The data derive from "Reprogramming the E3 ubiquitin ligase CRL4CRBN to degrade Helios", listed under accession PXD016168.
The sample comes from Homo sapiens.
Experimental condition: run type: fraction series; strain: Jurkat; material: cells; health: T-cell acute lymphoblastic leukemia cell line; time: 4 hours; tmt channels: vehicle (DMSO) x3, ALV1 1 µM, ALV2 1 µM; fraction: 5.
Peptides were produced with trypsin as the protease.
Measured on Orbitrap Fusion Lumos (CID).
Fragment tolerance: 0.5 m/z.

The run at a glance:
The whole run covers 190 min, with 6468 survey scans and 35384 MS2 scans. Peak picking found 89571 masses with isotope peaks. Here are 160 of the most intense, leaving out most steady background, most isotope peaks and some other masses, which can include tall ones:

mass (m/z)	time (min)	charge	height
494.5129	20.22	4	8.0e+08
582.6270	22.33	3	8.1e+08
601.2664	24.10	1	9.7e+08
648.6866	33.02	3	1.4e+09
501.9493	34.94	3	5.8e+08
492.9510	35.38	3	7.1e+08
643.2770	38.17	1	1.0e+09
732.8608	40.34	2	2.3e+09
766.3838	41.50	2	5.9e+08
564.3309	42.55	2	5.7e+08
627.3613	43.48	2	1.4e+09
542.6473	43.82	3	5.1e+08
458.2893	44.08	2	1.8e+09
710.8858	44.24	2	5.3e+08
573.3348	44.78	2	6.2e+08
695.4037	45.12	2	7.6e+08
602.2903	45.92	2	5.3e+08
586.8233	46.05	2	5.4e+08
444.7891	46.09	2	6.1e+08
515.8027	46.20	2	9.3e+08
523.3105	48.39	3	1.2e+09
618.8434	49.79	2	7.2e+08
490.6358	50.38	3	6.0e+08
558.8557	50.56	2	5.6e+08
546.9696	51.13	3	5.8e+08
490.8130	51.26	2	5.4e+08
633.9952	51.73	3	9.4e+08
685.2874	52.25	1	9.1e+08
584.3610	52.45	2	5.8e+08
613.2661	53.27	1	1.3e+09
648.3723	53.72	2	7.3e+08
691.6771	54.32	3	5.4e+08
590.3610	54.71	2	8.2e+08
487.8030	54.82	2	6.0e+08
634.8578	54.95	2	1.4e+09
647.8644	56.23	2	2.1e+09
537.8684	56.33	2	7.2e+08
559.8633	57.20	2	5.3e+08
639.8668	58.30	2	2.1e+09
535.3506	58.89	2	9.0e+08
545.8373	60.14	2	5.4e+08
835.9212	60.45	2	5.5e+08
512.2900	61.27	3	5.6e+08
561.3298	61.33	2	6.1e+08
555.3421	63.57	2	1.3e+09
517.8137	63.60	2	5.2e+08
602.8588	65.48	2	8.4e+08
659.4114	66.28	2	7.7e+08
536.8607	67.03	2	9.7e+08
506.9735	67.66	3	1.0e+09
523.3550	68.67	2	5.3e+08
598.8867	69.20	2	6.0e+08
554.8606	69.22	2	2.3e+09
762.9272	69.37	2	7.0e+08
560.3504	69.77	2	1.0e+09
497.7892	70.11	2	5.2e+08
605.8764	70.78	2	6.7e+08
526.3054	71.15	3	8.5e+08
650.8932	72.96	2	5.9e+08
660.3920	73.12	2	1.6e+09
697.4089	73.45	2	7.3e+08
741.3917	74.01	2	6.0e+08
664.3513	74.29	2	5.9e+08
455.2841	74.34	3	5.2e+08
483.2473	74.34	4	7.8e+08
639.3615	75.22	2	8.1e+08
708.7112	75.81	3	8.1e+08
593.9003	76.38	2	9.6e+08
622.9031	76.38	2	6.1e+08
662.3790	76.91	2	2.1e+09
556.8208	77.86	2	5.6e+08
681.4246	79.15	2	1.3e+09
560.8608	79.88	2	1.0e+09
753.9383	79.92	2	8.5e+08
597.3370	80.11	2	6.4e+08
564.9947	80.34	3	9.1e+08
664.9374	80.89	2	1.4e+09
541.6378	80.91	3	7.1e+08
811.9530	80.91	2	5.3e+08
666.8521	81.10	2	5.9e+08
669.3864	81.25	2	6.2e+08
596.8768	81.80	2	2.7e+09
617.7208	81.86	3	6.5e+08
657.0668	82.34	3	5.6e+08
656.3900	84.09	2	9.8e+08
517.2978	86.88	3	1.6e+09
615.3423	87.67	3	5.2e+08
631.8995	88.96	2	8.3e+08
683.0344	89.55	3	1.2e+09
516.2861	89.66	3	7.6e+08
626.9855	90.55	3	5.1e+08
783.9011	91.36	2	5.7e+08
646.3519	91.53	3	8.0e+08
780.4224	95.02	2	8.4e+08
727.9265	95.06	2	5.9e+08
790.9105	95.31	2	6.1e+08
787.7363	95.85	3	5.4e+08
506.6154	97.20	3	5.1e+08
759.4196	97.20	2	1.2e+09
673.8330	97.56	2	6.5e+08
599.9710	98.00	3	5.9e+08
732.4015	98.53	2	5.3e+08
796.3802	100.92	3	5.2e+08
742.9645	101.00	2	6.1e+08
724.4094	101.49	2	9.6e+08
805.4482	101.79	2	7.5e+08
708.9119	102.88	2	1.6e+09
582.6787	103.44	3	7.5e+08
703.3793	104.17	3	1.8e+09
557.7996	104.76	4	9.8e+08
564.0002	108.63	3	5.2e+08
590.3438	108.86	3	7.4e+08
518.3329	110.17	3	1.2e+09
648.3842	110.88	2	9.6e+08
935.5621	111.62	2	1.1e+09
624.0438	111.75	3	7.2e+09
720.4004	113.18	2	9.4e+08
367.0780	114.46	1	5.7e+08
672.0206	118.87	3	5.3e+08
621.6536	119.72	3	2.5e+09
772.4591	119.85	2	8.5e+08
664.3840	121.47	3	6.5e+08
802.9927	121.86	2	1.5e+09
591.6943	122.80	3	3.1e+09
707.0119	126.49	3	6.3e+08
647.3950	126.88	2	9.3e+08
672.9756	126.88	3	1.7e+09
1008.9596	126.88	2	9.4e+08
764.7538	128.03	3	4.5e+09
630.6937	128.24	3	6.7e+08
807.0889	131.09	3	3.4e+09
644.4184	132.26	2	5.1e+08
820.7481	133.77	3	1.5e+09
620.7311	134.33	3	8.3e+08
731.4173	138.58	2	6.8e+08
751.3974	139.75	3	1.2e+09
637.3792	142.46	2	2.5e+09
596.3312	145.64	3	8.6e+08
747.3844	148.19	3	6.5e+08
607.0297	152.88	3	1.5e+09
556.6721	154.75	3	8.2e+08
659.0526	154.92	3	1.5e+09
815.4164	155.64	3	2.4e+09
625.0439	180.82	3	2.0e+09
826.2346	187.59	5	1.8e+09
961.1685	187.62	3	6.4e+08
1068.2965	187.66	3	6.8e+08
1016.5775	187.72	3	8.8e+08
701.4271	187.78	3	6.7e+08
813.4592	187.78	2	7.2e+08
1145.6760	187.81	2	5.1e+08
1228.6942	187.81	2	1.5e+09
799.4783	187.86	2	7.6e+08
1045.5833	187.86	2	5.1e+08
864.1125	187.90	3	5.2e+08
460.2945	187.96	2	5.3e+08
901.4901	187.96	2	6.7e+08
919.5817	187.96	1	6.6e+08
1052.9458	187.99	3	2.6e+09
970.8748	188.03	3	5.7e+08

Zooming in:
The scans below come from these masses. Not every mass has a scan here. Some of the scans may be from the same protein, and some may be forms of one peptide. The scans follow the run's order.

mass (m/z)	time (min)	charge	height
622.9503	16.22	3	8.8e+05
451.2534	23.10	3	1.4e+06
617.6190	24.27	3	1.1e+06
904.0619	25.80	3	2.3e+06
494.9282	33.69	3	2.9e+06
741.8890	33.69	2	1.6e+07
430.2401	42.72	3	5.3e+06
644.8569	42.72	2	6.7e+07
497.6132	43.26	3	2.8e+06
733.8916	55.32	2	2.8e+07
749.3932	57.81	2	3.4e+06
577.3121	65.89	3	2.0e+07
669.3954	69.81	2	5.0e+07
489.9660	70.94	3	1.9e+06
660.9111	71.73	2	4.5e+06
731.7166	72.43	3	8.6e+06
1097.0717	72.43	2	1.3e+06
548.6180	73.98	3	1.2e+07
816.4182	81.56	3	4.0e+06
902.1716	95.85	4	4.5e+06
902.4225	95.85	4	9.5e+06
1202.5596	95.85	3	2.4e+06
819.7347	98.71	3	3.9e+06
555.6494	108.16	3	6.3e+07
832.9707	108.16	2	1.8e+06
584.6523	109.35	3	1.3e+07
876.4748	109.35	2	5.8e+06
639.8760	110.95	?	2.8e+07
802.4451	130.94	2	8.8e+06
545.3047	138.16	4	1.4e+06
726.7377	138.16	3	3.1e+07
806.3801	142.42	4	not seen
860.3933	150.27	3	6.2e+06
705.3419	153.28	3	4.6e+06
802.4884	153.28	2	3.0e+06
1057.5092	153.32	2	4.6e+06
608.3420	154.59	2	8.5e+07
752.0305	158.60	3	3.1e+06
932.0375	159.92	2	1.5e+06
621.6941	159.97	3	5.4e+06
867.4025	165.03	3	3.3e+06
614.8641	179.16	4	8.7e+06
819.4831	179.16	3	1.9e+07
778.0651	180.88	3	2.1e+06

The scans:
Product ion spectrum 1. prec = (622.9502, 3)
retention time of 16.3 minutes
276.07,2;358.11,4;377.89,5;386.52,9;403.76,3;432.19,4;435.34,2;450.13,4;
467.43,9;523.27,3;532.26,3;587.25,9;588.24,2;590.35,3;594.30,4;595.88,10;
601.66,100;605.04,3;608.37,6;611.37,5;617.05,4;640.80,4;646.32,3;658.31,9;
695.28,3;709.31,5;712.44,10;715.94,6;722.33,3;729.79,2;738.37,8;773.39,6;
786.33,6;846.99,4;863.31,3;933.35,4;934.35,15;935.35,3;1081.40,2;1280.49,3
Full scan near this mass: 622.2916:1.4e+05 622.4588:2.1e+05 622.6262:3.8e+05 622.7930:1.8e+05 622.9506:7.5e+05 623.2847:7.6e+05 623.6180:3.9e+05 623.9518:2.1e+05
Top candidate: (tmt)-GNMNC(cam)GAFQAHQM(ox)R
Match probability: 99%
Protein: E3 ubiquitin-protein ligase TRIM33 (TRIM33, Q9UPN9)
Assigned peaks:
450.13	y3
587.25	y4
658.31	y5
786.33	y6
933.35	y7
467.43	y7(2+)
611.37	y10(2+)
532.26	b3
646.32	b4
863.31	b6
934.35	b7
1081.40	b8
1280.49	b10
640.80	b10(2+)
709.31	b11(2+)
773.39	b12(2+)
846.99	b13(2+)
588.24	y4 M+1
935.35	b7 M+1

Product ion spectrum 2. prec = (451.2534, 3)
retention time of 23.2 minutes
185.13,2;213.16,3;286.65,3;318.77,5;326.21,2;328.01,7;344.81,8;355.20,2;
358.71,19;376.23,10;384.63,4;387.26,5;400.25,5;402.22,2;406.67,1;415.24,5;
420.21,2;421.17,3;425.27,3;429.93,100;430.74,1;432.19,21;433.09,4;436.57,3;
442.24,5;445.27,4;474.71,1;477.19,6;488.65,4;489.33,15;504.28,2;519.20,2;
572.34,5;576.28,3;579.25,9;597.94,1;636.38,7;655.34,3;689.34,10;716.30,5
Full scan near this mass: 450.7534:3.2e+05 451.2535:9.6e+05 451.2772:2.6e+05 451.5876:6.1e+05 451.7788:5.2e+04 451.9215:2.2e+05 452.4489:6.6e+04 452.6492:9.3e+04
Top candidate: (tmt)-DAYHM(ox)LK(tmt)
Match probability: 99%
Protein: ADP-ribosylation factor-binding protein GGA3 (GGA3, Q9NZ52)
Assigned peaks:
376.23	y1
489.33	y2
636.38	y3
318.77	y3(2+)
387.26	y4(2+)
504.28	y6(2+)
579.25	b3
716.30	b4
358.71	b4(2+)
432.19	b5(2+)
488.65	b6(2+)

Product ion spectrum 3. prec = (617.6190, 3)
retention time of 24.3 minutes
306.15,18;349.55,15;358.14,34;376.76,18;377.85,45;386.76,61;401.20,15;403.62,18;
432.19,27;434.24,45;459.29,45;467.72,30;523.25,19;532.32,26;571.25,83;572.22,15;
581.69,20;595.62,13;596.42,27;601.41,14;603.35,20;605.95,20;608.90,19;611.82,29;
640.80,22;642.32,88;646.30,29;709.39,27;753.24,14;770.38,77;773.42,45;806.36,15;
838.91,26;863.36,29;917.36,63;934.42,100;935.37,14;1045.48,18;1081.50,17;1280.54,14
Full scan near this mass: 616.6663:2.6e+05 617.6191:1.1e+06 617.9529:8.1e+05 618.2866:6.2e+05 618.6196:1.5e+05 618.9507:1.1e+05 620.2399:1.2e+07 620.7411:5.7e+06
Compared with scan 1, the neutral mass is about 15.99 Da lighter. The peaks in common include scan 1's b4, b6, b7, b8, b10, b10(2+), b11(2+) and b12(2+). Moved by the same mass, divided by the ion's charge: that scan's b13(2+) to 838.91, y3 to 434.24, y4 to 571.25, y5 to 642.32, y6 to 770.38.
Top candidate: (tmt)-GNMNC(cam)GAFQAHQMR
Match probability: 99%
Protein: E3 ubiquitin-protein ligase TRIM33 (TRIM33, Q9UPN9)
Assigned peaks:
306.15	y2
434.24	y3
571.25	y4
642.32	y5
770.38	y6
917.36	y7
459.29	y7(2+)
1045.48	y9
523.25	y9(2+)
349.55	y9(3+)
603.35	y10(2+)
401.20	b2
532.32	b3
646.30	b4
806.36	b5
863.36	b6
432.19	b6(2+)
934.42	b7
467.72	b7(2+)
1081.50	b8
1280.54	b10
640.80	b10(2+)
709.39	b11(2+)
773.42	b12(2+)
838.91	b13(2+)
596.42	b9-18(2+)
611.82	p-18(3+)
572.22	y4 M+1
935.37	b7 M+1

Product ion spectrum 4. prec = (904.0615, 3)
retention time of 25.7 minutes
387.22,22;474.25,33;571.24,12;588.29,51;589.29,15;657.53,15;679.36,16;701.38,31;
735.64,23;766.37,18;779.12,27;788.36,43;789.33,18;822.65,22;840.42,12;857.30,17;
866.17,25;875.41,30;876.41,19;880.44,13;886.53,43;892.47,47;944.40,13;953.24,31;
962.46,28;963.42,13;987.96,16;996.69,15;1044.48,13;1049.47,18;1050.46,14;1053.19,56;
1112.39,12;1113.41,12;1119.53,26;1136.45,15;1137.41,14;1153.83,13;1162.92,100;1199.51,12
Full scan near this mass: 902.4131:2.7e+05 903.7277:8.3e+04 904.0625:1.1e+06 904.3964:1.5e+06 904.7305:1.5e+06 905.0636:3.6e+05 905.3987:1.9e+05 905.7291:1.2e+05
Top candidate: (tmt)-AFC(cam)ASSGSDSGGSSSSSSSSINSPDR
Match probability: 99%
Protein: Isoform 2 of Protein VCF1 (VCF1, Q969W3-2)
Assigned peaks:
387.22	y3
474.25	y4
588.29	y5
701.38	y6
788.36	y7
875.41	y8
962.46	y9
1049.47	y10
1136.45	y11
857.30	y18(2+)
679.36	b4
766.37	b5
1112.39	b9
1199.51	b10
1162.92	b23(2+)
571.24	y5-17
944.40	y9-18
892.47	b7-18
953.24	b19-18(2+)
1053.19	b21-18(2+)
589.29	y5 M+1
789.33	y7 M+1
876.41	y8 M+1
963.42	y9 M+1
1050.46	y10 M+1
1137.41	y11 M+1

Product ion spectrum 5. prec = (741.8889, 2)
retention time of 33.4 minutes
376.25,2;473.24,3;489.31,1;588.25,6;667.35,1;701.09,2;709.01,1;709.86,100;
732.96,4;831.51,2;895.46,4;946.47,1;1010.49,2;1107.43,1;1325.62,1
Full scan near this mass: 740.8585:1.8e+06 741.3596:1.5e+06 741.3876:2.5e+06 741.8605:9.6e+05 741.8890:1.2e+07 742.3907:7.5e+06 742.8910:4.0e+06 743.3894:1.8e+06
Top candidate: (tmt)-QDDC(cam)M(ox)VLK(tmt)
Match probability: 90%
Protein: Formin-like protein 1 (FMNL1, O95466)
Assigned peaks:
376.25	y1
489.31	y2
1010.49	y6
473.24	b2
588.25	b3
732.96	p-18(2+)

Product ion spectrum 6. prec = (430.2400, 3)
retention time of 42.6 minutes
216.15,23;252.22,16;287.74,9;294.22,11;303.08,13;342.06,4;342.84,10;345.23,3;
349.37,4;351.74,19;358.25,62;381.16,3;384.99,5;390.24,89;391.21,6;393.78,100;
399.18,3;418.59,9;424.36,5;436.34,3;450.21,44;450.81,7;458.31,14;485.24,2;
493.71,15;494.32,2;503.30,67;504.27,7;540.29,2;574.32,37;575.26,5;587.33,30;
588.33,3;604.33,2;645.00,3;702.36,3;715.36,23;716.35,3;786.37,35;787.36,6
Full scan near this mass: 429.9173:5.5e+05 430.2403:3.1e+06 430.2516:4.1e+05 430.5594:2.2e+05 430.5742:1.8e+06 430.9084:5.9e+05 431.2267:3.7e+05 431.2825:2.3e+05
Top candidate: (tmt)-DLEQAISQR
Match probability: 99%
Protein: Transcription factor p65 (RELA, Q04206)
Assigned peaks:
303.08	y2
390.24	y3
503.30	y4
252.22	y4(2+)
574.32	y5
287.74	y5(2+)
702.36	y6
351.74	y6(2+)
345.23	b1
458.31	b2
587.33	b3
294.22	b3(2+)
715.36	b4
358.25	b4(2+)
786.37	b5
393.78	b5(2+)
450.21	b6(2+)
493.71	b7(2+)
342.84	y6-18(2+)
391.21	y3 M+1
504.27	y4 M+1
575.26	y5 M+1
588.33	b3 M+1
716.35	b4 M+1
787.36	b5 M+1

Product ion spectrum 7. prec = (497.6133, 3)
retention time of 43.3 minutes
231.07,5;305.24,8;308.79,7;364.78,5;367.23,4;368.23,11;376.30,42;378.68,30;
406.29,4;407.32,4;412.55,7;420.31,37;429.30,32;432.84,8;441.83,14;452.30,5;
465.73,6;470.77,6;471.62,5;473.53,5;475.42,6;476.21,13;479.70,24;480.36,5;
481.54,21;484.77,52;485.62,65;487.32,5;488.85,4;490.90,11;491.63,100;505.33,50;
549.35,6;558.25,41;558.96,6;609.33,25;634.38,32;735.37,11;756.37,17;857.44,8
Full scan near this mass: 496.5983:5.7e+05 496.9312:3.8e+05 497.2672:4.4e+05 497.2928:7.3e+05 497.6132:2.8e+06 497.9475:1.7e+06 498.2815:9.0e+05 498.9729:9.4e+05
Top candidate: (tmt)-HLEFTEEK(tmt)
Match probability: 99%
Protein: NEDD4-binding protein 2 (N4BP2, Q86UW6)
Assigned peaks:
376.30	y1
505.33	y2
634.38	y3
735.37	y4
368.23	y4(2+)
441.83	y5(2+)
367.23	b1
480.36	b2
609.33	b3
305.24	b3(2+)
756.37	b4
378.68	b4(2+)
857.44	b5
429.30	b5(2+)
558.25	b7(2+)
487.32	y2-18
432.84	y5-18(2+)
420.31	b5-18(2+)
484.77	b6-18(2+)
549.35	b7-18(2+)
452.30	a2
491.63	p-18(3+)

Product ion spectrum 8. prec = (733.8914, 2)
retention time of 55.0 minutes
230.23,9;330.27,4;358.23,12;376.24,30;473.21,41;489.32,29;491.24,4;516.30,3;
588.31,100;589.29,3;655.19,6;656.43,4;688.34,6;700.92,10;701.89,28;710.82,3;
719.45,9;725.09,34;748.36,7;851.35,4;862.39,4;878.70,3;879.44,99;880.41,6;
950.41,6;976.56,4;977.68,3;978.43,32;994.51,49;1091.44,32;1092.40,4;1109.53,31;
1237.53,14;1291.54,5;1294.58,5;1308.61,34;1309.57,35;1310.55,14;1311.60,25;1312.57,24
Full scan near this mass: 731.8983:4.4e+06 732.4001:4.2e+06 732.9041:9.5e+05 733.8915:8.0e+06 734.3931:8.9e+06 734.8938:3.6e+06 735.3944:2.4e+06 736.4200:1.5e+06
Compared with scan 5, the neutral mass is about 16.00 Da lighter. Shared peaks include scan 5's b2, y1 and y2. Shifted by that mass: scan 5's y6 to 994.51.
Top candidate: (tmt)-QDDC(cam)MVLK(tmt)
Match probability: 99%
Protein: Formin-like protein 1 (FMNL1, O95466)
Assigned peaks:
376.24	y1
489.32	y2
719.45	y4
879.44	y5
994.51	y6
1109.53	y7
358.23	b1
473.21	b2
748.36	b4
978.43	b6
1091.44	b7
976.56	y6-18
330.27	a1
851.35	a5
950.41	a6
588.31	b3 or y3
725.09	p-18(2+)
880.41	y5 M+1
1092.40	b7 M+1

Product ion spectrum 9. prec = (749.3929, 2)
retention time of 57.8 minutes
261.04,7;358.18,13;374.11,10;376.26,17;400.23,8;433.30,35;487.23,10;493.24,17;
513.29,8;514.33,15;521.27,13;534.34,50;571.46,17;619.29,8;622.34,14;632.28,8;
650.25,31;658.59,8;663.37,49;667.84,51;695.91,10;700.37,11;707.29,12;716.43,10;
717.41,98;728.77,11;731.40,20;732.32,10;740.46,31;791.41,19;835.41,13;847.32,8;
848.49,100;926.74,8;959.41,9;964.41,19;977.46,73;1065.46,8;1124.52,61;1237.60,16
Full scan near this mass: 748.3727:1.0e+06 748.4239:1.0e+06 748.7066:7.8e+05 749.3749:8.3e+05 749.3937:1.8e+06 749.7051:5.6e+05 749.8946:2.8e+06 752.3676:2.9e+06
Top candidate: YPLFEGQETGK(tmt)
Match probability: 99%
Protein: Glycine--tRNA ligase (GARS1, P41250)
Assigned peaks:
376.26	y1
433.30	y2
534.34	y3
663.37	y4
791.41	y5
848.49	y6
977.46	y7
1124.52	y8
1237.60	y9
619.29	y9(2+)
667.84	y10(2+)
261.04	b2
374.11	b3
521.27	b4
650.25	b5
707.29	b6
835.41	b7
964.41	b8
1065.46	b9
358.18	y1-18
959.41	y7-18
632.28	b5-18
493.24	a4
622.34	a5
740.46	p-18(2+)

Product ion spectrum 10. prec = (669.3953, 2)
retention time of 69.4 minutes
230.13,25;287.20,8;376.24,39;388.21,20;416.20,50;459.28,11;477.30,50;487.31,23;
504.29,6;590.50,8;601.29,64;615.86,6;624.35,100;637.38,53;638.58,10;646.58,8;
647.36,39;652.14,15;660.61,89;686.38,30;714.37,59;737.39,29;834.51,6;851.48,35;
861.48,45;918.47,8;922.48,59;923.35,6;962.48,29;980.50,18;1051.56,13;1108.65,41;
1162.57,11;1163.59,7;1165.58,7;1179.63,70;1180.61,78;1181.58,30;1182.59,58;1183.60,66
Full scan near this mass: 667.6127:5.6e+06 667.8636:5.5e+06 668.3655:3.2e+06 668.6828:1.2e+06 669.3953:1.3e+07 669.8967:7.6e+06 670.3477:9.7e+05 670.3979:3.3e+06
Top candidate: (tmt)-GEANIFTK(tmt)
Match probability: 99%
Protein: Serine/threonine-protein kinase RIO2 (RIOK2, Q9BVS4)
Assigned peaks:
376.24	y1
477.30	y2
624.35	y3
737.39	y4
851.48	y5
922.48	y6
1051.56	y7
287.20	b1
416.20	b2
487.31	b3
601.29	b4
714.37	b5
861.48	b6
962.48	b7
834.51	y5-17
388.21	a2
459.28	a3 or y2-18
660.61	p-18(2+)
923.35	y6 M+1

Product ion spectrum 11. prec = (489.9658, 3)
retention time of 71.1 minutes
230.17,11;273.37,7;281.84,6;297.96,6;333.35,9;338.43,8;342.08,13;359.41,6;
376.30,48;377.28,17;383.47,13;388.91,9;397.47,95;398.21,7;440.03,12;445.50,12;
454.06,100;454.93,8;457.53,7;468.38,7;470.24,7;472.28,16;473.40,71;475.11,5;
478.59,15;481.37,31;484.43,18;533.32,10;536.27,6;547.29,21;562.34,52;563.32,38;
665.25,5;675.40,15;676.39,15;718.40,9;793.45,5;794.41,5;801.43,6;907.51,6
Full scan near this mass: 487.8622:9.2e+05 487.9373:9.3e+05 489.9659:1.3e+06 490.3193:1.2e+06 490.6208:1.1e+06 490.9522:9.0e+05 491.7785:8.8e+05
Top candidate: (tmt)-HLNAQLWK(tmt)
Match probability: 98%
Protein: Ataxin-7 (ATXN7, O15265)
Assigned peaks:
376.30	y1
562.34	y2
281.84	y2(2+)
675.40	y3
338.43	y3(2+)
297.96	b3(2+)
665.25	b4
333.35	b4(2+)
793.45	b5
397.47	b5(2+)
454.06	b6(2+)
547.29	b7(2+)
377.28	y1 M+1

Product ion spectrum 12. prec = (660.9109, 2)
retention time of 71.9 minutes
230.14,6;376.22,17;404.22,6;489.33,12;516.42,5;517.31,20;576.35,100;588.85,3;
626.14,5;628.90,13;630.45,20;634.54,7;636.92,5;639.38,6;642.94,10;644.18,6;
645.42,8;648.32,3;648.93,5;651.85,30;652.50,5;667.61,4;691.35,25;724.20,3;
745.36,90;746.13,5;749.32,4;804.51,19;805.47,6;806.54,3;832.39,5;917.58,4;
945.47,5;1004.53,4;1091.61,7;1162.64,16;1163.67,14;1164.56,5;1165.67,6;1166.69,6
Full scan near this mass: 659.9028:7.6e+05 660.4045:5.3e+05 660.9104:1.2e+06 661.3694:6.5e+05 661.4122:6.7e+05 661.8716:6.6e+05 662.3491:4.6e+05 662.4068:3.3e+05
Top candidate: (tmt)-ISISDSIK(tmt)
Match probability: 85%
Lower-ranked matches: (tmt)-ISSIDSIK(tmt) (5%)
Protein: NEDD4-binding protein 2 (N4BP2, Q86UW6)
Assigned peaks (best match):
376.22	y1
489.33	y2
576.35	y3
691.35	y4
630.45	b4
745.36	b5
832.39	b6
945.47	b7
804.51	a6
917.58	a7
651.85	p-18(2+)

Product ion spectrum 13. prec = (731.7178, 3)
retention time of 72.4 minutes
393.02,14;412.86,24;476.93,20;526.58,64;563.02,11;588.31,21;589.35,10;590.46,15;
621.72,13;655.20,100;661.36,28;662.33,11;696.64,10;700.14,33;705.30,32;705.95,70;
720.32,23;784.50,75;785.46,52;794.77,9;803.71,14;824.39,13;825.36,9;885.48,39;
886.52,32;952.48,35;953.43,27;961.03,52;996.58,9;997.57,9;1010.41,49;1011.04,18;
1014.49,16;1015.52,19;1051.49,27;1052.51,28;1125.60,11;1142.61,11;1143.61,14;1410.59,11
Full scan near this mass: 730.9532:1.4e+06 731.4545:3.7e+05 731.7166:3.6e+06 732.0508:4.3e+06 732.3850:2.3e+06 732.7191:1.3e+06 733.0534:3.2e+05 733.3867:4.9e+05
Top candidate: (tmt)-DGTSAYQVQETPVSQVVR
Match probability: 99%
Protein: NEDD4-binding protein 2 (N4BP2, Q86UW6)
Assigned peaks:
588.31	y5
784.50	y7
393.02	y7(2+)
885.48	y8
1014.49	y9
1142.61	y10
621.72	y11(2+)
661.36	b5
824.39	b6
412.86	b6(2+)
952.48	b7
476.93	b7(2+)
1051.49	b8
590.46	b9(2+)
655.20	b10(2+)
705.30	b11(2+)
803.71	b13(2+)
1010.41	b17(2+)
996.58	y9-18
1125.60	y10-17
563.02	y10-18(2+)
589.35	y5 M+1
662.33	b5 M+1
825.36	b6 M+1

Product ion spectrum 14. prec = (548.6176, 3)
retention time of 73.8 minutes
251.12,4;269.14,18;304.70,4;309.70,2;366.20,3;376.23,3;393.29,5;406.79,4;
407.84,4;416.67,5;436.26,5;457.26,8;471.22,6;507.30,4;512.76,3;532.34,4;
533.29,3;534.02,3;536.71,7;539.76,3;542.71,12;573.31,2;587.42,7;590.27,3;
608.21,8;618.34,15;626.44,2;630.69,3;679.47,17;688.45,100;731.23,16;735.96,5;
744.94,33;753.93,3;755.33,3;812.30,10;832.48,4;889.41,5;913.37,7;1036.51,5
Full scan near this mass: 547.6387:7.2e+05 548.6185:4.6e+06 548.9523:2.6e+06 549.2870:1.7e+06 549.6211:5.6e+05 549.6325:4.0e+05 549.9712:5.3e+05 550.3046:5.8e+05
Top candidate: (tmt)-YPQLTGFHSDLH
Match probability: 99%
Protein: Formin-like protein 1 (FMNL1, O95466)
Assigned peaks:
269.14	y2
471.22	y4
608.21	y5
304.70	y5(2+)
755.33	y6
812.30	y7
406.79	y7(2+)
913.37	y8
457.26	y8(2+)
626.44	y11(2+)
393.29	b1
618.34	b3
731.23	b4
832.48	b5
889.41	b6
1036.51	b7
587.42	b8(2+)
688.45	b10(2+)
744.94	b11(2+)
251.12	y2-18
436.26	b6-18(2+)
679.47	b10-18(2+)
542.71	p-18(3+)

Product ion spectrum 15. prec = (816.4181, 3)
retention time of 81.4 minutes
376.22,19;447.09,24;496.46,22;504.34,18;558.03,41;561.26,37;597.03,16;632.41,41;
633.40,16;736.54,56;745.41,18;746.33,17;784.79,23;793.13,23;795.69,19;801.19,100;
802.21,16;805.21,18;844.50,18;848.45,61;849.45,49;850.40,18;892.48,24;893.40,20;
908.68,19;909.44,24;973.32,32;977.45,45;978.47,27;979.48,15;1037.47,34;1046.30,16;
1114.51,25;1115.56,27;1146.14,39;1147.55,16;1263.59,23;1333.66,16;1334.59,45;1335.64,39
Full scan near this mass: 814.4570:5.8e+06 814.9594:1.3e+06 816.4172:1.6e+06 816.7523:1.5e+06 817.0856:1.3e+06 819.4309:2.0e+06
Top candidate: (tmt)-QC(cam)VQFVEAAAHESEQQK(tmt)
Match probability: 99%
Protein: Myomegalin (PDE4DIP, Q5VU43)
Assigned peaks:
376.22	y1
504.34	y2
632.41	y3
848.45	y5
977.45	y6
1114.51	y7
558.03	y7(2+)
745.41	b4
892.48	b5
496.46	b6(2+)
1333.66	b10
908.68	b14(2+)
633.40	y3 M+1
978.47	y6 M+1

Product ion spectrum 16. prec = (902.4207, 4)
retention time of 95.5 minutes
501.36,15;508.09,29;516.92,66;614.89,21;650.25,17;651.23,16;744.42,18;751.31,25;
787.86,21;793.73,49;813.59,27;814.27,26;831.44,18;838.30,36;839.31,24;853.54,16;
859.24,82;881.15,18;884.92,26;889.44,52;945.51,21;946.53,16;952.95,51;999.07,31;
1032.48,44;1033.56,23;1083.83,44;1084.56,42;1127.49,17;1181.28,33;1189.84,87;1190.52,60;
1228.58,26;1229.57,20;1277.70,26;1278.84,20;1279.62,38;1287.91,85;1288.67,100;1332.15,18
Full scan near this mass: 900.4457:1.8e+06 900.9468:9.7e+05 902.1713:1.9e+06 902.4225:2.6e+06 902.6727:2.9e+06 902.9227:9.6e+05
Top candidate: (tmt)-GTLENSNSPVPEFSHGIGISNADSQSTC(cam)DAER via the M+1 peak
Match probability: 45%
Lower-ranked matches: (tmt)-GTLENSNSPVPEFSHGIGISN(deam)ADSQSTC(cam)DAER (10%); (tmt)-GTLENSN(deam)SPVPEFSHGIGISNADSQSTC(cam)DAER (5%)
Protein: NEDD4-binding protein 2 (N4BP2, Q86UW6), if the peptide is right
Assigned peaks (best match):
650.25	y5
751.31	y6
838.30	y7
1189.84	y22(2+)
793.73	y22(3+)
1287.91	y24(2+)
501.36	b3
744.42	b5
831.44	b6
945.51	b7
1032.48	b8
1228.58	b10
614.89	b10(2+)
1083.83	b19(2+)
1127.49	b20(2+)
853.54	y16-18(2+)
814.27	b6-17
839.31	y7 M+1
946.53	b7 M+1
1033.56	b8 M+1
1229.57	b10 M+1

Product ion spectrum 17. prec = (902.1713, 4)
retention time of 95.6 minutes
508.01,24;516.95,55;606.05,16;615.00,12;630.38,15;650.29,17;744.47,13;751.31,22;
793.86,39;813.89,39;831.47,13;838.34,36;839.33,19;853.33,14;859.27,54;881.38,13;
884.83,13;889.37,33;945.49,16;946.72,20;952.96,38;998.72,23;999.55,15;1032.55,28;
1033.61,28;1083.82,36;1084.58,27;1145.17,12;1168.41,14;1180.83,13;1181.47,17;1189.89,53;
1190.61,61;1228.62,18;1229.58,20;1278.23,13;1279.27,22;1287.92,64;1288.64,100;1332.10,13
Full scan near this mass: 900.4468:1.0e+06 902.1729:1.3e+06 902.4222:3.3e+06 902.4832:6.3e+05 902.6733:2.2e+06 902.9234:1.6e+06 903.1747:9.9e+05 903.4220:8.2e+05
Top candidate: (tmt)-GTLENSNSPVPEFSHGIGISNADSQSTC(cam)DAER
Match probability: 90%
Protein: NEDD4-binding protein 2 (N4BP2, Q86UW6)
Assigned peaks:
650.29	y5
751.31	y6
838.34	y7
1168.41	y10
1189.89	y22(2+)
1287.92	y24(2+)
630.38	b4
744.47	b5
831.47	b6
945.49	b7
1032.55	b8
516.95	b8(2+)
1228.62	b10
615.00	b10(2+)
998.72	b17(2+)
1083.82	b19(2+)
839.33	y7 M+1

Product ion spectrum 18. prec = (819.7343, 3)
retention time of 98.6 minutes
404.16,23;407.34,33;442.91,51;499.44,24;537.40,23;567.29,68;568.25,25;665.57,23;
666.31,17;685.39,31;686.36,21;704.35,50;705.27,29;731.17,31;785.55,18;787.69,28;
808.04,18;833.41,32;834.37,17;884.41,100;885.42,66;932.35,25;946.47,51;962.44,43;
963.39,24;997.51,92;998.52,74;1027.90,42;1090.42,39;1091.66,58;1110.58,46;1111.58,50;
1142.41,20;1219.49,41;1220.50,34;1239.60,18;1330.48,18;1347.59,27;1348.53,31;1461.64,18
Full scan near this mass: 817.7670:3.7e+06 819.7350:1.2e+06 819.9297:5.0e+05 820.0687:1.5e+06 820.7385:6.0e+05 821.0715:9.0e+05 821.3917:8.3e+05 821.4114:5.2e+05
Top candidate: (tmt)-EYYQALLQEQEEHYQTR
Match probability: 99%
Protein: Chondroitin sulfate N-acetylgalactosaminyltransferase 2 (CSGALNACT2, Q8N6G5)
Assigned peaks:
404.16	y3
567.29	y4
704.35	y5
833.41	y6
962.44	y7
1090.42	y8
1219.49	y9
1347.59	y10
731.17	y11(2+)
787.69	y12(2+)
685.39	b3
884.41	b5
442.91	b5(2+)
997.51	b6
499.44	b6(2+)
1110.58	b7
1027.90	b14(2+)
1091.66	b15(2+)
1142.41	b16(2+)
1330.48	y10-17
407.34	y9(3+) or b4(2+)
568.25	y4 M+1
705.27	y5 M+1
834.37	y6 M+1
885.42	b5 M+1
963.39	y7 M+1
998.52	b6 M+1
1220.50	y9 M+1

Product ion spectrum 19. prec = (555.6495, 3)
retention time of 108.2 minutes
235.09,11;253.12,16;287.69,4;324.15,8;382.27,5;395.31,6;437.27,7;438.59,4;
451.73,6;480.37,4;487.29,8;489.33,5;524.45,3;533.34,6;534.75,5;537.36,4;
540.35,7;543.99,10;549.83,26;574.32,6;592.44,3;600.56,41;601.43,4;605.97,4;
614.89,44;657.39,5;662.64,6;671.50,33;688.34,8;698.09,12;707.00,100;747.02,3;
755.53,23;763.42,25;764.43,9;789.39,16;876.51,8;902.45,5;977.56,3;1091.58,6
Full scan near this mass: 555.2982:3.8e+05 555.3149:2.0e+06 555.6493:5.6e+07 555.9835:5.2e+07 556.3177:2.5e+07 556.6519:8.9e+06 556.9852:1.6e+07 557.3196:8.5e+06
Top candidate: (tmt)-SGLIYLTNHIAPH
Match probability: 99%
Protein: DNA-binding protein Ikaros (IKZF1, Q13422)
Assigned peaks:
253.12	y2
324.15	y3
437.27	y4
574.32	y5
287.69	y5(2+)
688.34	y6
789.39	y7
395.31	y7(2+)
902.45	y8
451.73	y8(2+)
533.34	y9(2+)
487.29	b3
600.56	b4
763.42	b5
876.51	b6
977.56	b7
489.33	b7(2+)
1091.58	b8
614.89	b9(2+)
671.50	b10(2+)
707.00	b11(2+)
755.53	b12(2+)
235.09	y2-18
524.45	y9-18(2+)
480.37	b7-18(2+)
537.36	b8-18(2+)
605.97	b9-18(2+)
698.09	b11-18(2+)
549.83	p-18(3+)
601.43	b4 M+1
764.43	b5 M+1

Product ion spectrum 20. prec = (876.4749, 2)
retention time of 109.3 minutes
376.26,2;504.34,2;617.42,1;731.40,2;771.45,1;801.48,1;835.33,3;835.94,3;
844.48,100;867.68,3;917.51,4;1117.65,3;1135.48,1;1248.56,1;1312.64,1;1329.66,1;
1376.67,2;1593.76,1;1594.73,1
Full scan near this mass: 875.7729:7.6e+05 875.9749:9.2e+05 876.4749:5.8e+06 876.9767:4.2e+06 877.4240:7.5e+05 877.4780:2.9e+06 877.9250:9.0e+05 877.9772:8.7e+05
Top candidate: (tmt)-EM(ox)ESIWNLQK(tmt)
Match probability: 90%
Protein: FMR1-interacting protein NUFIP2 (NUFIP2, Q7Z417)
Assigned peaks:
376.26	y1
504.34	y2
617.42	y3
731.40	y4
917.51	y5
1117.65	y7
835.33	b5
1135.48	b7
1248.56	b8
867.68	p-18(2+)

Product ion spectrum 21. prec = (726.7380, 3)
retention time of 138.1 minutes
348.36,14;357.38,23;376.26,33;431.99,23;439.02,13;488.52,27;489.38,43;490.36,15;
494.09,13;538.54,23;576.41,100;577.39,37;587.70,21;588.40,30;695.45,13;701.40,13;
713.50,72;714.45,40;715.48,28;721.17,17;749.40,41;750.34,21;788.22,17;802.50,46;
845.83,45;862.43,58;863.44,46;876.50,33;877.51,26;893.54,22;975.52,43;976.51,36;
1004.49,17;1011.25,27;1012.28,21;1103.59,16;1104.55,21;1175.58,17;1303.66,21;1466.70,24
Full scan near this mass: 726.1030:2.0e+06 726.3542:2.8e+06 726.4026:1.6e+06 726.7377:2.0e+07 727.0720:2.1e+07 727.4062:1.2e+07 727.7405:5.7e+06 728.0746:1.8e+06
Top candidate: (tmt)-DEFQLLQAQYHSLK(tmt)
Match probability: 99%
Protein: TLE family member 5 (TLE5, Q08117)
Assigned peaks:
376.26	y1
489.38	y2
576.41	y3
713.50	y4
357.38	y4(2+)
876.50	y5
439.02	y5(2+)
1004.49	y6
538.54	y7(2+)
749.40	b4
862.43	b5
975.52	b6
488.52	b6(2+)
1103.59	b7
587.70	b8(2+)
845.83	b12(2+)
695.45	y4-18
490.36	y2 M+1
577.39	y3 M+1
714.45	y4 M+1
750.34	b4 M+1

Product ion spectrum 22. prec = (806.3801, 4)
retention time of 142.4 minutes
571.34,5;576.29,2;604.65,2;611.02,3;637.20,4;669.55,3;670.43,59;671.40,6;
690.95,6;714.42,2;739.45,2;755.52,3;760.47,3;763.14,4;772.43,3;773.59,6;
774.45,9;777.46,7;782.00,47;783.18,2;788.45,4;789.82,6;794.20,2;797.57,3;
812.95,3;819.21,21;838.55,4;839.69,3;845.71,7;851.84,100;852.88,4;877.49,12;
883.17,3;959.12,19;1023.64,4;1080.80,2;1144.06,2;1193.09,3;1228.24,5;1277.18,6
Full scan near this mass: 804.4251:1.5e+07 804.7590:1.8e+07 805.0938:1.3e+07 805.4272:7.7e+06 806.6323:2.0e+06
Top candidate: (tmt)-VQGGVPAGS(ph)DEYEDEC(cam)PHLIALSSLNR
Match probability: 95%
Protein: Serine/threonine-protein kinase RIO2 (RIOK2, Q9BVS4)
Assigned peaks:
576.29	y5
760.47	y7
755.52	y13(2+)
812.95	y14(2+)
959.12	y16(2+)
1023.64	y17(2+)
1193.09	y20(2+)
1277.18	y22(2+)
851.84	y22(3+)
571.34	b4
670.43	b5
838.55	b7
1144.06	y20-98(2+)
819.21	y22-98(3+) or y21(3+)
877.49	y15(2+) or b8-18
782.00	p-98(4+)

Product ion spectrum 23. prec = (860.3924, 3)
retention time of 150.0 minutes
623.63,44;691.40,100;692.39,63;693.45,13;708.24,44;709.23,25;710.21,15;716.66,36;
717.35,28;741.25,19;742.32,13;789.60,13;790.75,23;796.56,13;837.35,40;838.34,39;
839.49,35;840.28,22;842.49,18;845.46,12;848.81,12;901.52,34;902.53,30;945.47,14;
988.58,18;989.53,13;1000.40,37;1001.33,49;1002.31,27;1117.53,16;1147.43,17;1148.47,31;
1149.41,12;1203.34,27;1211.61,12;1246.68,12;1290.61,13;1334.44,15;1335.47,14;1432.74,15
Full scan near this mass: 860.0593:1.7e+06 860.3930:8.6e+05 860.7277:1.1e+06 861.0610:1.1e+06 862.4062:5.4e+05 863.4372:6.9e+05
Top candidate: no peptide assigned

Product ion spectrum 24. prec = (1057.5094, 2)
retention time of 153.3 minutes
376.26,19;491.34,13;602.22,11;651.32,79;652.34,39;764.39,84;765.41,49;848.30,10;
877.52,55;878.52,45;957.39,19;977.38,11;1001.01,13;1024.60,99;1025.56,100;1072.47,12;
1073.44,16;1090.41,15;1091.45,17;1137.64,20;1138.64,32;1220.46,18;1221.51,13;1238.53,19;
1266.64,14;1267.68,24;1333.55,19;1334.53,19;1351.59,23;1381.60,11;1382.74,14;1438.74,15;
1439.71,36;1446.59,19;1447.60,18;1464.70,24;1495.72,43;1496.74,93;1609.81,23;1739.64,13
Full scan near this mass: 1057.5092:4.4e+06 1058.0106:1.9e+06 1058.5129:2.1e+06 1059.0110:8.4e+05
Top candidate: NSGSC(cam)LGGDEIFLLC(cam)DK(tmt)
Match probability: 99%
Protein: Transcription factor p65 (RELA, Q04206)
Assigned peaks:
376.26	y1
491.34	y2
651.32	y3
764.39	y4
877.52	y5
1024.60	y6
1137.64	y7
1266.64	y8
1381.60	y9
1438.74	y10
1495.72	y11
848.30	b9
977.38	b10
1090.41	b11
602.22	b6-17
1072.47	b11-18
1073.44	b11-17
1220.46	b12-17
1333.55	b13-17
1446.59	b14-17
652.34	y3 M+1
765.41	y4 M+1
1221.51	b12-17 M+1
1334.53	b13-17 M+1
1447.60	b14-17 M+1

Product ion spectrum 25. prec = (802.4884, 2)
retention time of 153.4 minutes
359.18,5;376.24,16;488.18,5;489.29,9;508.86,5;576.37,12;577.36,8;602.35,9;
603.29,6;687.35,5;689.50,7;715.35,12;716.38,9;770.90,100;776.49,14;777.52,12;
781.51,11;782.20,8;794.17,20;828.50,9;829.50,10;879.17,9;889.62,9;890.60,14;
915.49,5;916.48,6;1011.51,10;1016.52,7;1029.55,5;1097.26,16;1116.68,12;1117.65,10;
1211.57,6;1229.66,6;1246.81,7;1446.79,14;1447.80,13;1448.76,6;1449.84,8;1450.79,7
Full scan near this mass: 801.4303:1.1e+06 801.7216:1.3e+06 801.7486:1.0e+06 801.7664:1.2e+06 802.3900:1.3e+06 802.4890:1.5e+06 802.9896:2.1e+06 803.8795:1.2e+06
Top candidate: (tmt)-EENILSLSLK(tmt)
Match probability: 99%
Protein: NEDD4-binding protein 2 (N4BP2, Q86UW6)
Assigned peaks:
376.24	y1
489.29	y2
576.37	y3
689.50	y4
776.49	y5
889.62	y6
1116.68	y8
359.18	b1
488.18	b2
602.35	b3
715.35	b4
828.50	b5
915.49	b6
1011.51	b7-17
1211.57	b9-17
687.35	a4
1117.65	y8 M+1

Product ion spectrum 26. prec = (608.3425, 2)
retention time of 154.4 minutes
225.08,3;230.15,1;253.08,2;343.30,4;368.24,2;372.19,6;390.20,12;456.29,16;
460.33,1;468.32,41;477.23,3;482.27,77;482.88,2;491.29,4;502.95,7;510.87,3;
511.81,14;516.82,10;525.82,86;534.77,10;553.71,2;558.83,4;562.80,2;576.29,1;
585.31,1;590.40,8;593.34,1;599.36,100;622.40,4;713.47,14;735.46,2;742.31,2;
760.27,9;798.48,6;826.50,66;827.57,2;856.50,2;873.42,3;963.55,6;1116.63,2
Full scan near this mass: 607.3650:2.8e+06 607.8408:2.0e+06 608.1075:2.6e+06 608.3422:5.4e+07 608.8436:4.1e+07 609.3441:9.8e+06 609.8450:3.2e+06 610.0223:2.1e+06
Top candidate: (tmt)-LLPC(cam)LHSF
Match probability: 99%
Protein: E3 ubiquitin-protein ligase TRIM33 (TRIM33, Q9UPN9) (or a close relative)
Assigned peaks:
253.08	y2
390.20	y3
760.27	y6
873.42	y7
343.30	b1
456.29	b2
713.47	b4
826.50	b5
963.55	b6
482.27	b6(2+)
525.82	b7(2+)
372.19	y3-18
742.31	y6-18
516.82	b7-18(2+)
798.48	a5
599.36	p-18(2+)
827.57	b5 M+1

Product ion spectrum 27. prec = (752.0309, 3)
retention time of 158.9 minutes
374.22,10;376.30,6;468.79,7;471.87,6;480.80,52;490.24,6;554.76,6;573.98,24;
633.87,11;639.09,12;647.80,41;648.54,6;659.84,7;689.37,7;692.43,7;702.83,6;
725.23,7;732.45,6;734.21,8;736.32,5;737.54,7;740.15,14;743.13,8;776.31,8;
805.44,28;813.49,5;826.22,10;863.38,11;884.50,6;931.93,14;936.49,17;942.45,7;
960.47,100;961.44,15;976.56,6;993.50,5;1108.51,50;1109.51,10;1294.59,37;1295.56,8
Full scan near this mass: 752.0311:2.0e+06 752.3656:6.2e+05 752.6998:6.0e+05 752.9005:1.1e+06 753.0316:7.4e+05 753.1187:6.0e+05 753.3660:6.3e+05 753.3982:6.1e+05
Top candidate: (tmt)-NSFNIMGDWPSSDSLAQR
Match probability: 99%
Protein: NEDD4-binding protein 2 (N4BP2, Q86UW6)
Assigned peaks:
374.22	y3
689.37	y6
776.31	y7
863.38	y8
960.47	y9
480.80	y9(2+)
573.98	y10(2+)
659.84	y12(2+)
725.23	y13(2+)
692.43	b4
805.44	b5
936.49	b6
993.50	b7
1108.51	b8
554.76	b8(2+)
1294.59	b9
647.80	b9(2+)
740.15	b11(2+)
884.50	b14(2+)
942.45	y9-18
471.87	y9-18(2+)
639.09	b9-18(2+)
931.93	b15-18(2+)
961.44	y9 M+1
1109.51	b8 M+1
1295.56	b9 M+1

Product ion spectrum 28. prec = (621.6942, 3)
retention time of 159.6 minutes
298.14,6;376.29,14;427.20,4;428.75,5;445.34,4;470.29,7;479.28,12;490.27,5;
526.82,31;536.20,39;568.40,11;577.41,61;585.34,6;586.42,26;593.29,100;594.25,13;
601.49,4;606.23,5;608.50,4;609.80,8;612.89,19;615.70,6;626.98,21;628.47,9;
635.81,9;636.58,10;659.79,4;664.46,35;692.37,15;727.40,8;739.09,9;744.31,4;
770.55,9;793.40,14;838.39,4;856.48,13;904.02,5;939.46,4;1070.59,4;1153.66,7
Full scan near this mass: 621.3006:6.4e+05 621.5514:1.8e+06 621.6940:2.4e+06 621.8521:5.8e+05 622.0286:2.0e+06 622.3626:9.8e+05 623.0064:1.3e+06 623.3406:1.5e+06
Top candidate: (tmt)-DGLIVETLTVGC(cam)K(tmt)
Match probability: 99%
Protein: Zinc finger MYND domain-containing protein 11 (ZMYND11, Q15326)
Assigned peaks:
376.29	y1
536.20	y2
593.29	y3
692.37	y4
793.40	y5
628.47	b4
727.40	b5
856.48	b6
428.75	b6(2+)
479.28	b7(2+)
1070.59	b8
586.42	b9(2+)
635.81	b10(2+)
664.46	b11(2+)
744.31	b12(2+)
838.39	b6-18
939.46	b7-18
470.29	b7-18(2+)
526.82	b8-18(2+)
1153.66	b9-18
577.41	b9-18(2+)
626.98	b10-18(2+)
609.80	y9-17(2+) or y9-18(2+)
615.70	p-18(3+)
594.25	y3 M+1

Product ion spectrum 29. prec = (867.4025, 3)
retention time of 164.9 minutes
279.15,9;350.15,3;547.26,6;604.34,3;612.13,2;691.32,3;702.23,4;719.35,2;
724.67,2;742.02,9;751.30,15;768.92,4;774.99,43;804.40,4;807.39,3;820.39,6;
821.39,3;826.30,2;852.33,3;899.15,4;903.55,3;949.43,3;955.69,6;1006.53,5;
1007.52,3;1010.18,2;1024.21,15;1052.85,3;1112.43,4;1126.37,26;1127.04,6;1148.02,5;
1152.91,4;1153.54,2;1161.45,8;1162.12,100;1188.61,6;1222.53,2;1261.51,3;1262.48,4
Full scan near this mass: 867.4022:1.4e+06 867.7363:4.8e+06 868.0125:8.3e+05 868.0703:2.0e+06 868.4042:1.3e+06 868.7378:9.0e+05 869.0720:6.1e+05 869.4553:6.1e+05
Top candidate: (tmt)-AFGVTDEGFSVC(cam)C(cam)HIHGFAPY
Match probability: 99%
Protein: DNA polymerase delta catalytic subunit (POLD1, P28340)
Assigned peaks:
279.15	y2
350.15	y3
691.32	y6
804.40	y7
1261.51	y10
826.30	y14(2+)
604.34	b4
820.39	b6
949.43	b7
1006.53	b8
1153.54	b9
1024.21	b16(2+)
1126.37	b18(2+)
751.30	b18(3+)
1161.45	b19(2+)
774.99	b19(3+)
1007.52	b8 M+1

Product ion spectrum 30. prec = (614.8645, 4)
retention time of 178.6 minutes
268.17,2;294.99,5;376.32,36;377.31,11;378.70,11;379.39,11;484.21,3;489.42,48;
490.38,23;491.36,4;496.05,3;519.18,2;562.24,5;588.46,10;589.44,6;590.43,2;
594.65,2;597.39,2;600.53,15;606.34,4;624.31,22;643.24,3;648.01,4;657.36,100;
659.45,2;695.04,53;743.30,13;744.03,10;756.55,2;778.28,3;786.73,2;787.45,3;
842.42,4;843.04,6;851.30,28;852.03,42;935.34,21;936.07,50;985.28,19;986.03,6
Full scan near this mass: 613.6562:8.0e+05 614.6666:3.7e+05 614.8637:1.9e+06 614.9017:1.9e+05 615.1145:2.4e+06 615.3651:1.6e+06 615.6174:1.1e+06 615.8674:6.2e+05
Top candidate: (tmt)-GFPVLLHYQTVSEPAVIK(tmt)
Match probability: 90%
Protein: HBS1-like protein (HBS1L, Q9Y450)
Assigned peaks:
376.32	y1
489.42	y2
588.46	y3
294.99	y3(2+)
659.45	y4
756.55	y5
378.70	y5(2+)
786.73	b12(2+)
851.30	b13(2+)
935.34	b15(2+)
743.30	b11(2+) or b5
377.31	y1 M+1

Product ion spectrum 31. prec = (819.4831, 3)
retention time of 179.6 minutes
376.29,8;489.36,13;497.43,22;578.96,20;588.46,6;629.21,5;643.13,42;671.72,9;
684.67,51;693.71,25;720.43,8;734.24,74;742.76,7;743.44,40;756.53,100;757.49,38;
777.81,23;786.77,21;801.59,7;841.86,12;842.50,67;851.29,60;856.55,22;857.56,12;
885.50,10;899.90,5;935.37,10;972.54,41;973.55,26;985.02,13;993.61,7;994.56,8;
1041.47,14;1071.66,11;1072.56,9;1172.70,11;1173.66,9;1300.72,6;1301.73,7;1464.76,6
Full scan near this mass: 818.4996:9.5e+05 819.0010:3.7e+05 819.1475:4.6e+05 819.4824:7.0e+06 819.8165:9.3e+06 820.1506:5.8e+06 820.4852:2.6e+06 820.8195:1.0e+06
Same neutral mass as scan 30, at another charge. The peaks in common include scan 30's b12(2+), b13(2+), b15(2+), y1, y2, y3 and y5.
Top candidate: (tmt)-GFPVLLHYQTVSEPAVIK(tmt)
Match probability: 99%
Protein: HBS1-like protein (HBS1L, Q9Y450)
Assigned peaks:
376.29	y1
489.36	y2
588.46	y3
756.53	y5
885.50	y6
972.54	y7
1071.66	y8
1172.70	y9
1300.72	y10
743.44	b5
856.55	b6
993.61	b7
497.43	b7(2+)
578.96	b8(2+)
643.13	b9(2+)
693.71	b10(2+)
742.76	b11(2+)
786.77	b12(2+)
851.29	b13(2+)
899.90	b14(2+)
935.37	b15(2+)
985.02	b16(2+)
1041.47	b17(2+)
684.67	b10-18(2+)
841.86	b13-18(2+)
757.49	y5 M+1
973.55	y7 M+1
1072.56	y8 M+1
1173.66	y9 M+1

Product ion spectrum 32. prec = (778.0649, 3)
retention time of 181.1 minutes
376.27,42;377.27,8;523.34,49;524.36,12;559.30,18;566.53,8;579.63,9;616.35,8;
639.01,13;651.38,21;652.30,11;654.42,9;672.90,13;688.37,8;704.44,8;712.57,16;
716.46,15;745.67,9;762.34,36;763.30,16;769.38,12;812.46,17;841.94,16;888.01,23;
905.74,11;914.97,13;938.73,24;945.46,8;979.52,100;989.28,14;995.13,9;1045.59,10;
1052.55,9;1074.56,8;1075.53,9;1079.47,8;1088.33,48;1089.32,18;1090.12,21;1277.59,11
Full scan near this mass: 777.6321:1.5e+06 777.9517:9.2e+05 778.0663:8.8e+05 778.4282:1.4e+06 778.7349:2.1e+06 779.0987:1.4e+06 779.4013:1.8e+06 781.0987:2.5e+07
Top candidate: (tmt)-VLQELDM(ox)SDFEEQFK(tmt)
Match probability: 90%
Protein: Formin-like protein 1 (FMNL1, O95466)
Assigned peaks:
376.27	y1
523.34	y2
651.38	y3
812.46	b5
1074.56	b7
639.01	b9(2+)
712.57	b10(2+)
905.74	b13(2+)
762.34	y4-18
377.27	y1 M+1
524.36	y2 M+1
652.30	y3 M+1
763.30	y4-18 M+1

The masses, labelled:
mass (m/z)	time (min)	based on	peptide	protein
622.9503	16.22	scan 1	(tmt)-GNMNC(cam)GAFQAHQM(ox)R	TRIM33
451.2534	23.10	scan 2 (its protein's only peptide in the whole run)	(tmt)-DAYHM(ox)LK(tmt)	GGA3 (rests on one peptide)
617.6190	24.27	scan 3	(tmt)-GNMNC(cam)GAFQAHQMR	TRIM33
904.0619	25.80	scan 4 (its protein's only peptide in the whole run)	(tmt)-AFC(cam)ASSGSDSGGSSSSSSSSINSPDR	VCF1 (rests on one peptide)
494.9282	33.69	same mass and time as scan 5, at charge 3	(tmt)-QDDC(cam)M(ox)VLK(tmt)	FMNL1
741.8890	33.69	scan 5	(tmt)-QDDC(cam)M(ox)VLK(tmt)	FMNL1
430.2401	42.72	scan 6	(tmt)-DLEQAISQR	RELA
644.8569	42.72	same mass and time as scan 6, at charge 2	(tmt)-DLEQAISQR	RELA
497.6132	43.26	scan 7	(tmt)-HLEFTEEK(tmt)	N4BP2
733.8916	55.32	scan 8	(tmt)-QDDC(cam)MVLK(tmt)	FMNL1
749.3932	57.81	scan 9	YPLFEGQETGK(tmt)	GARS1
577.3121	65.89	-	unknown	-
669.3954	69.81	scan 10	(tmt)-GEANIFTK(tmt)	RIOK2
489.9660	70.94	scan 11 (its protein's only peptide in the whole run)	(tmt)-HLNAQLWK(tmt)	ATXN7 (rests on one peptide)
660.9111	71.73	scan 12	(tmt)-ISISDSIK(tmt)	N4BP2
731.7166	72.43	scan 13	(tmt)-DGTSAYQVQETPVSQVVR	N4BP2
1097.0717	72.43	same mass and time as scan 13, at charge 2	(tmt)-DGTSAYQVQETPVSQVVR	N4BP2
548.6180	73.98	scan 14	(tmt)-YPQLTGFHSDLH	FMNL1
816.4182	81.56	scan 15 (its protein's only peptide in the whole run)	(tmt)-QC(cam)VQFVEAAAHESEQQK(tmt)	PDE4DIP (rests on one peptide)
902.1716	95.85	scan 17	(tmt)-GTLENSNSPVPEFSHGIGISNADSQSTC(cam)DAER	N4BP2
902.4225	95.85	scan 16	(tmt)-GTLENSNSPVPEFSHGIGISNADSQSTC(cam)DAER via the M+1 peak (only a guess)	N4BP2, if the peptide is right
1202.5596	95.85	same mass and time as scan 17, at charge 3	(tmt)-GTLENSNSPVPEFSHGIGISNADSQSTC(cam)DAER	N4BP2
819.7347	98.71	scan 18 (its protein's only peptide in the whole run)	(tmt)-EYYQALLQEQEEHYQTR	CSGALNACT2 (rests on one peptide)
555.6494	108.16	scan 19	(tmt)-SGLIYLTNHIAPH	IKZF1
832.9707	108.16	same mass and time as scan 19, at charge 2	(tmt)-SGLIYLTNHIAPH	IKZF1
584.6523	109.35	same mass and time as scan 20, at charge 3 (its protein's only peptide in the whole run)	(tmt)-EM(ox)ESIWNLQK(tmt)	NUFIP2 (rests on one peptide)
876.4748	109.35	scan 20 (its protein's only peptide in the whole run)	(tmt)-EM(ox)ESIWNLQK(tmt)	NUFIP2 (rests on one peptide)
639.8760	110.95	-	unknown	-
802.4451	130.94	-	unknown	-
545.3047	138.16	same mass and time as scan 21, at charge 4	(tmt)-DEFQLLQAQYHSLK(tmt)	TLE5
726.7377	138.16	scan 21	(tmt)-DEFQLLQAQYHSLK(tmt)	TLE5
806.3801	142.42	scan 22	(tmt)-VQGGVPAGS(ph)DEYEDEC(cam)PHLIALSSLNR	RIOK2
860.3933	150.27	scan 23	unknown	-
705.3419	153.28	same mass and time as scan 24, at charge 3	NSGSC(cam)LGGDEIFLLC(cam)DK(tmt)	RELA
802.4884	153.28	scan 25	(tmt)-EENILSLSLK(tmt)	N4BP2
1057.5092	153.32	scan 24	NSGSC(cam)LGGDEIFLLC(cam)DK(tmt)	RELA
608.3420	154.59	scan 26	(tmt)-LLPC(cam)LHSF	TRIM33 (or a close relative)
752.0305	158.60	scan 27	(tmt)-NSFNIMGDWPSSDSLAQR	N4BP2
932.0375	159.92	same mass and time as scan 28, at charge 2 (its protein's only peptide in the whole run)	(tmt)-DGLIVETLTVGC(cam)K(tmt)	ZMYND11 (rests on one peptide)
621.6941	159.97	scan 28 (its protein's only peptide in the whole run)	(tmt)-DGLIVETLTVGC(cam)K(tmt)	ZMYND11 (rests on one peptide)
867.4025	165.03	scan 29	(tmt)-AFGVTDEGFSVC(cam)C(cam)HIHGFAPY	POLD1
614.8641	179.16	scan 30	(tmt)-GFPVLLHYQTVSEPAVIK(tmt)	HBS1L
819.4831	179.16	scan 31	(tmt)-GFPVLLHYQTVSEPAVIK(tmt)	HBS1L
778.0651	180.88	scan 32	(tmt)-VLQELDM(ox)SDFEEQFK(tmt)	FMNL1

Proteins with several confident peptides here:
- Scans 1, 3 and 26: 2 peptides of E3 ubiquitin-protein ligase TRIM33 (TRIM33, Q9UPN9). These scans cover residues 142-149 and 578-591 of its 1127 residues. 1 of the peptides could also come from a close relative.
- Scans 5, 8, 14 and 32: 3 peptides of Formin-like protein 1 (FMNL1, O95466). These scans cover residues 668-682, 891-902 and 936-943 of its 1100 residues.
- Scans 6 and 24: 2 peptides of Transcription factor p65 (RELA, Q04206). These scans cover residues 125-133 and 202-218 of its 551 residues.
- Scans 7, 12, 13, 17, 25 and 27: 6 peptides of NEDD4-binding protein 2 (N4BP2, Q86UW6). These scans cover residues 415-432, 619-636, 877-894, 1033-1040 and 1167-1198 of its 1770 residues. Scan 16 may belong here too.
- Scans 10 and 22: 2 peptides of Serine/threonine-protein kinase RIO2 (RIOK2, Q9BVS4). These scans cover residues 434-460 and 524-531 of its 552 residues.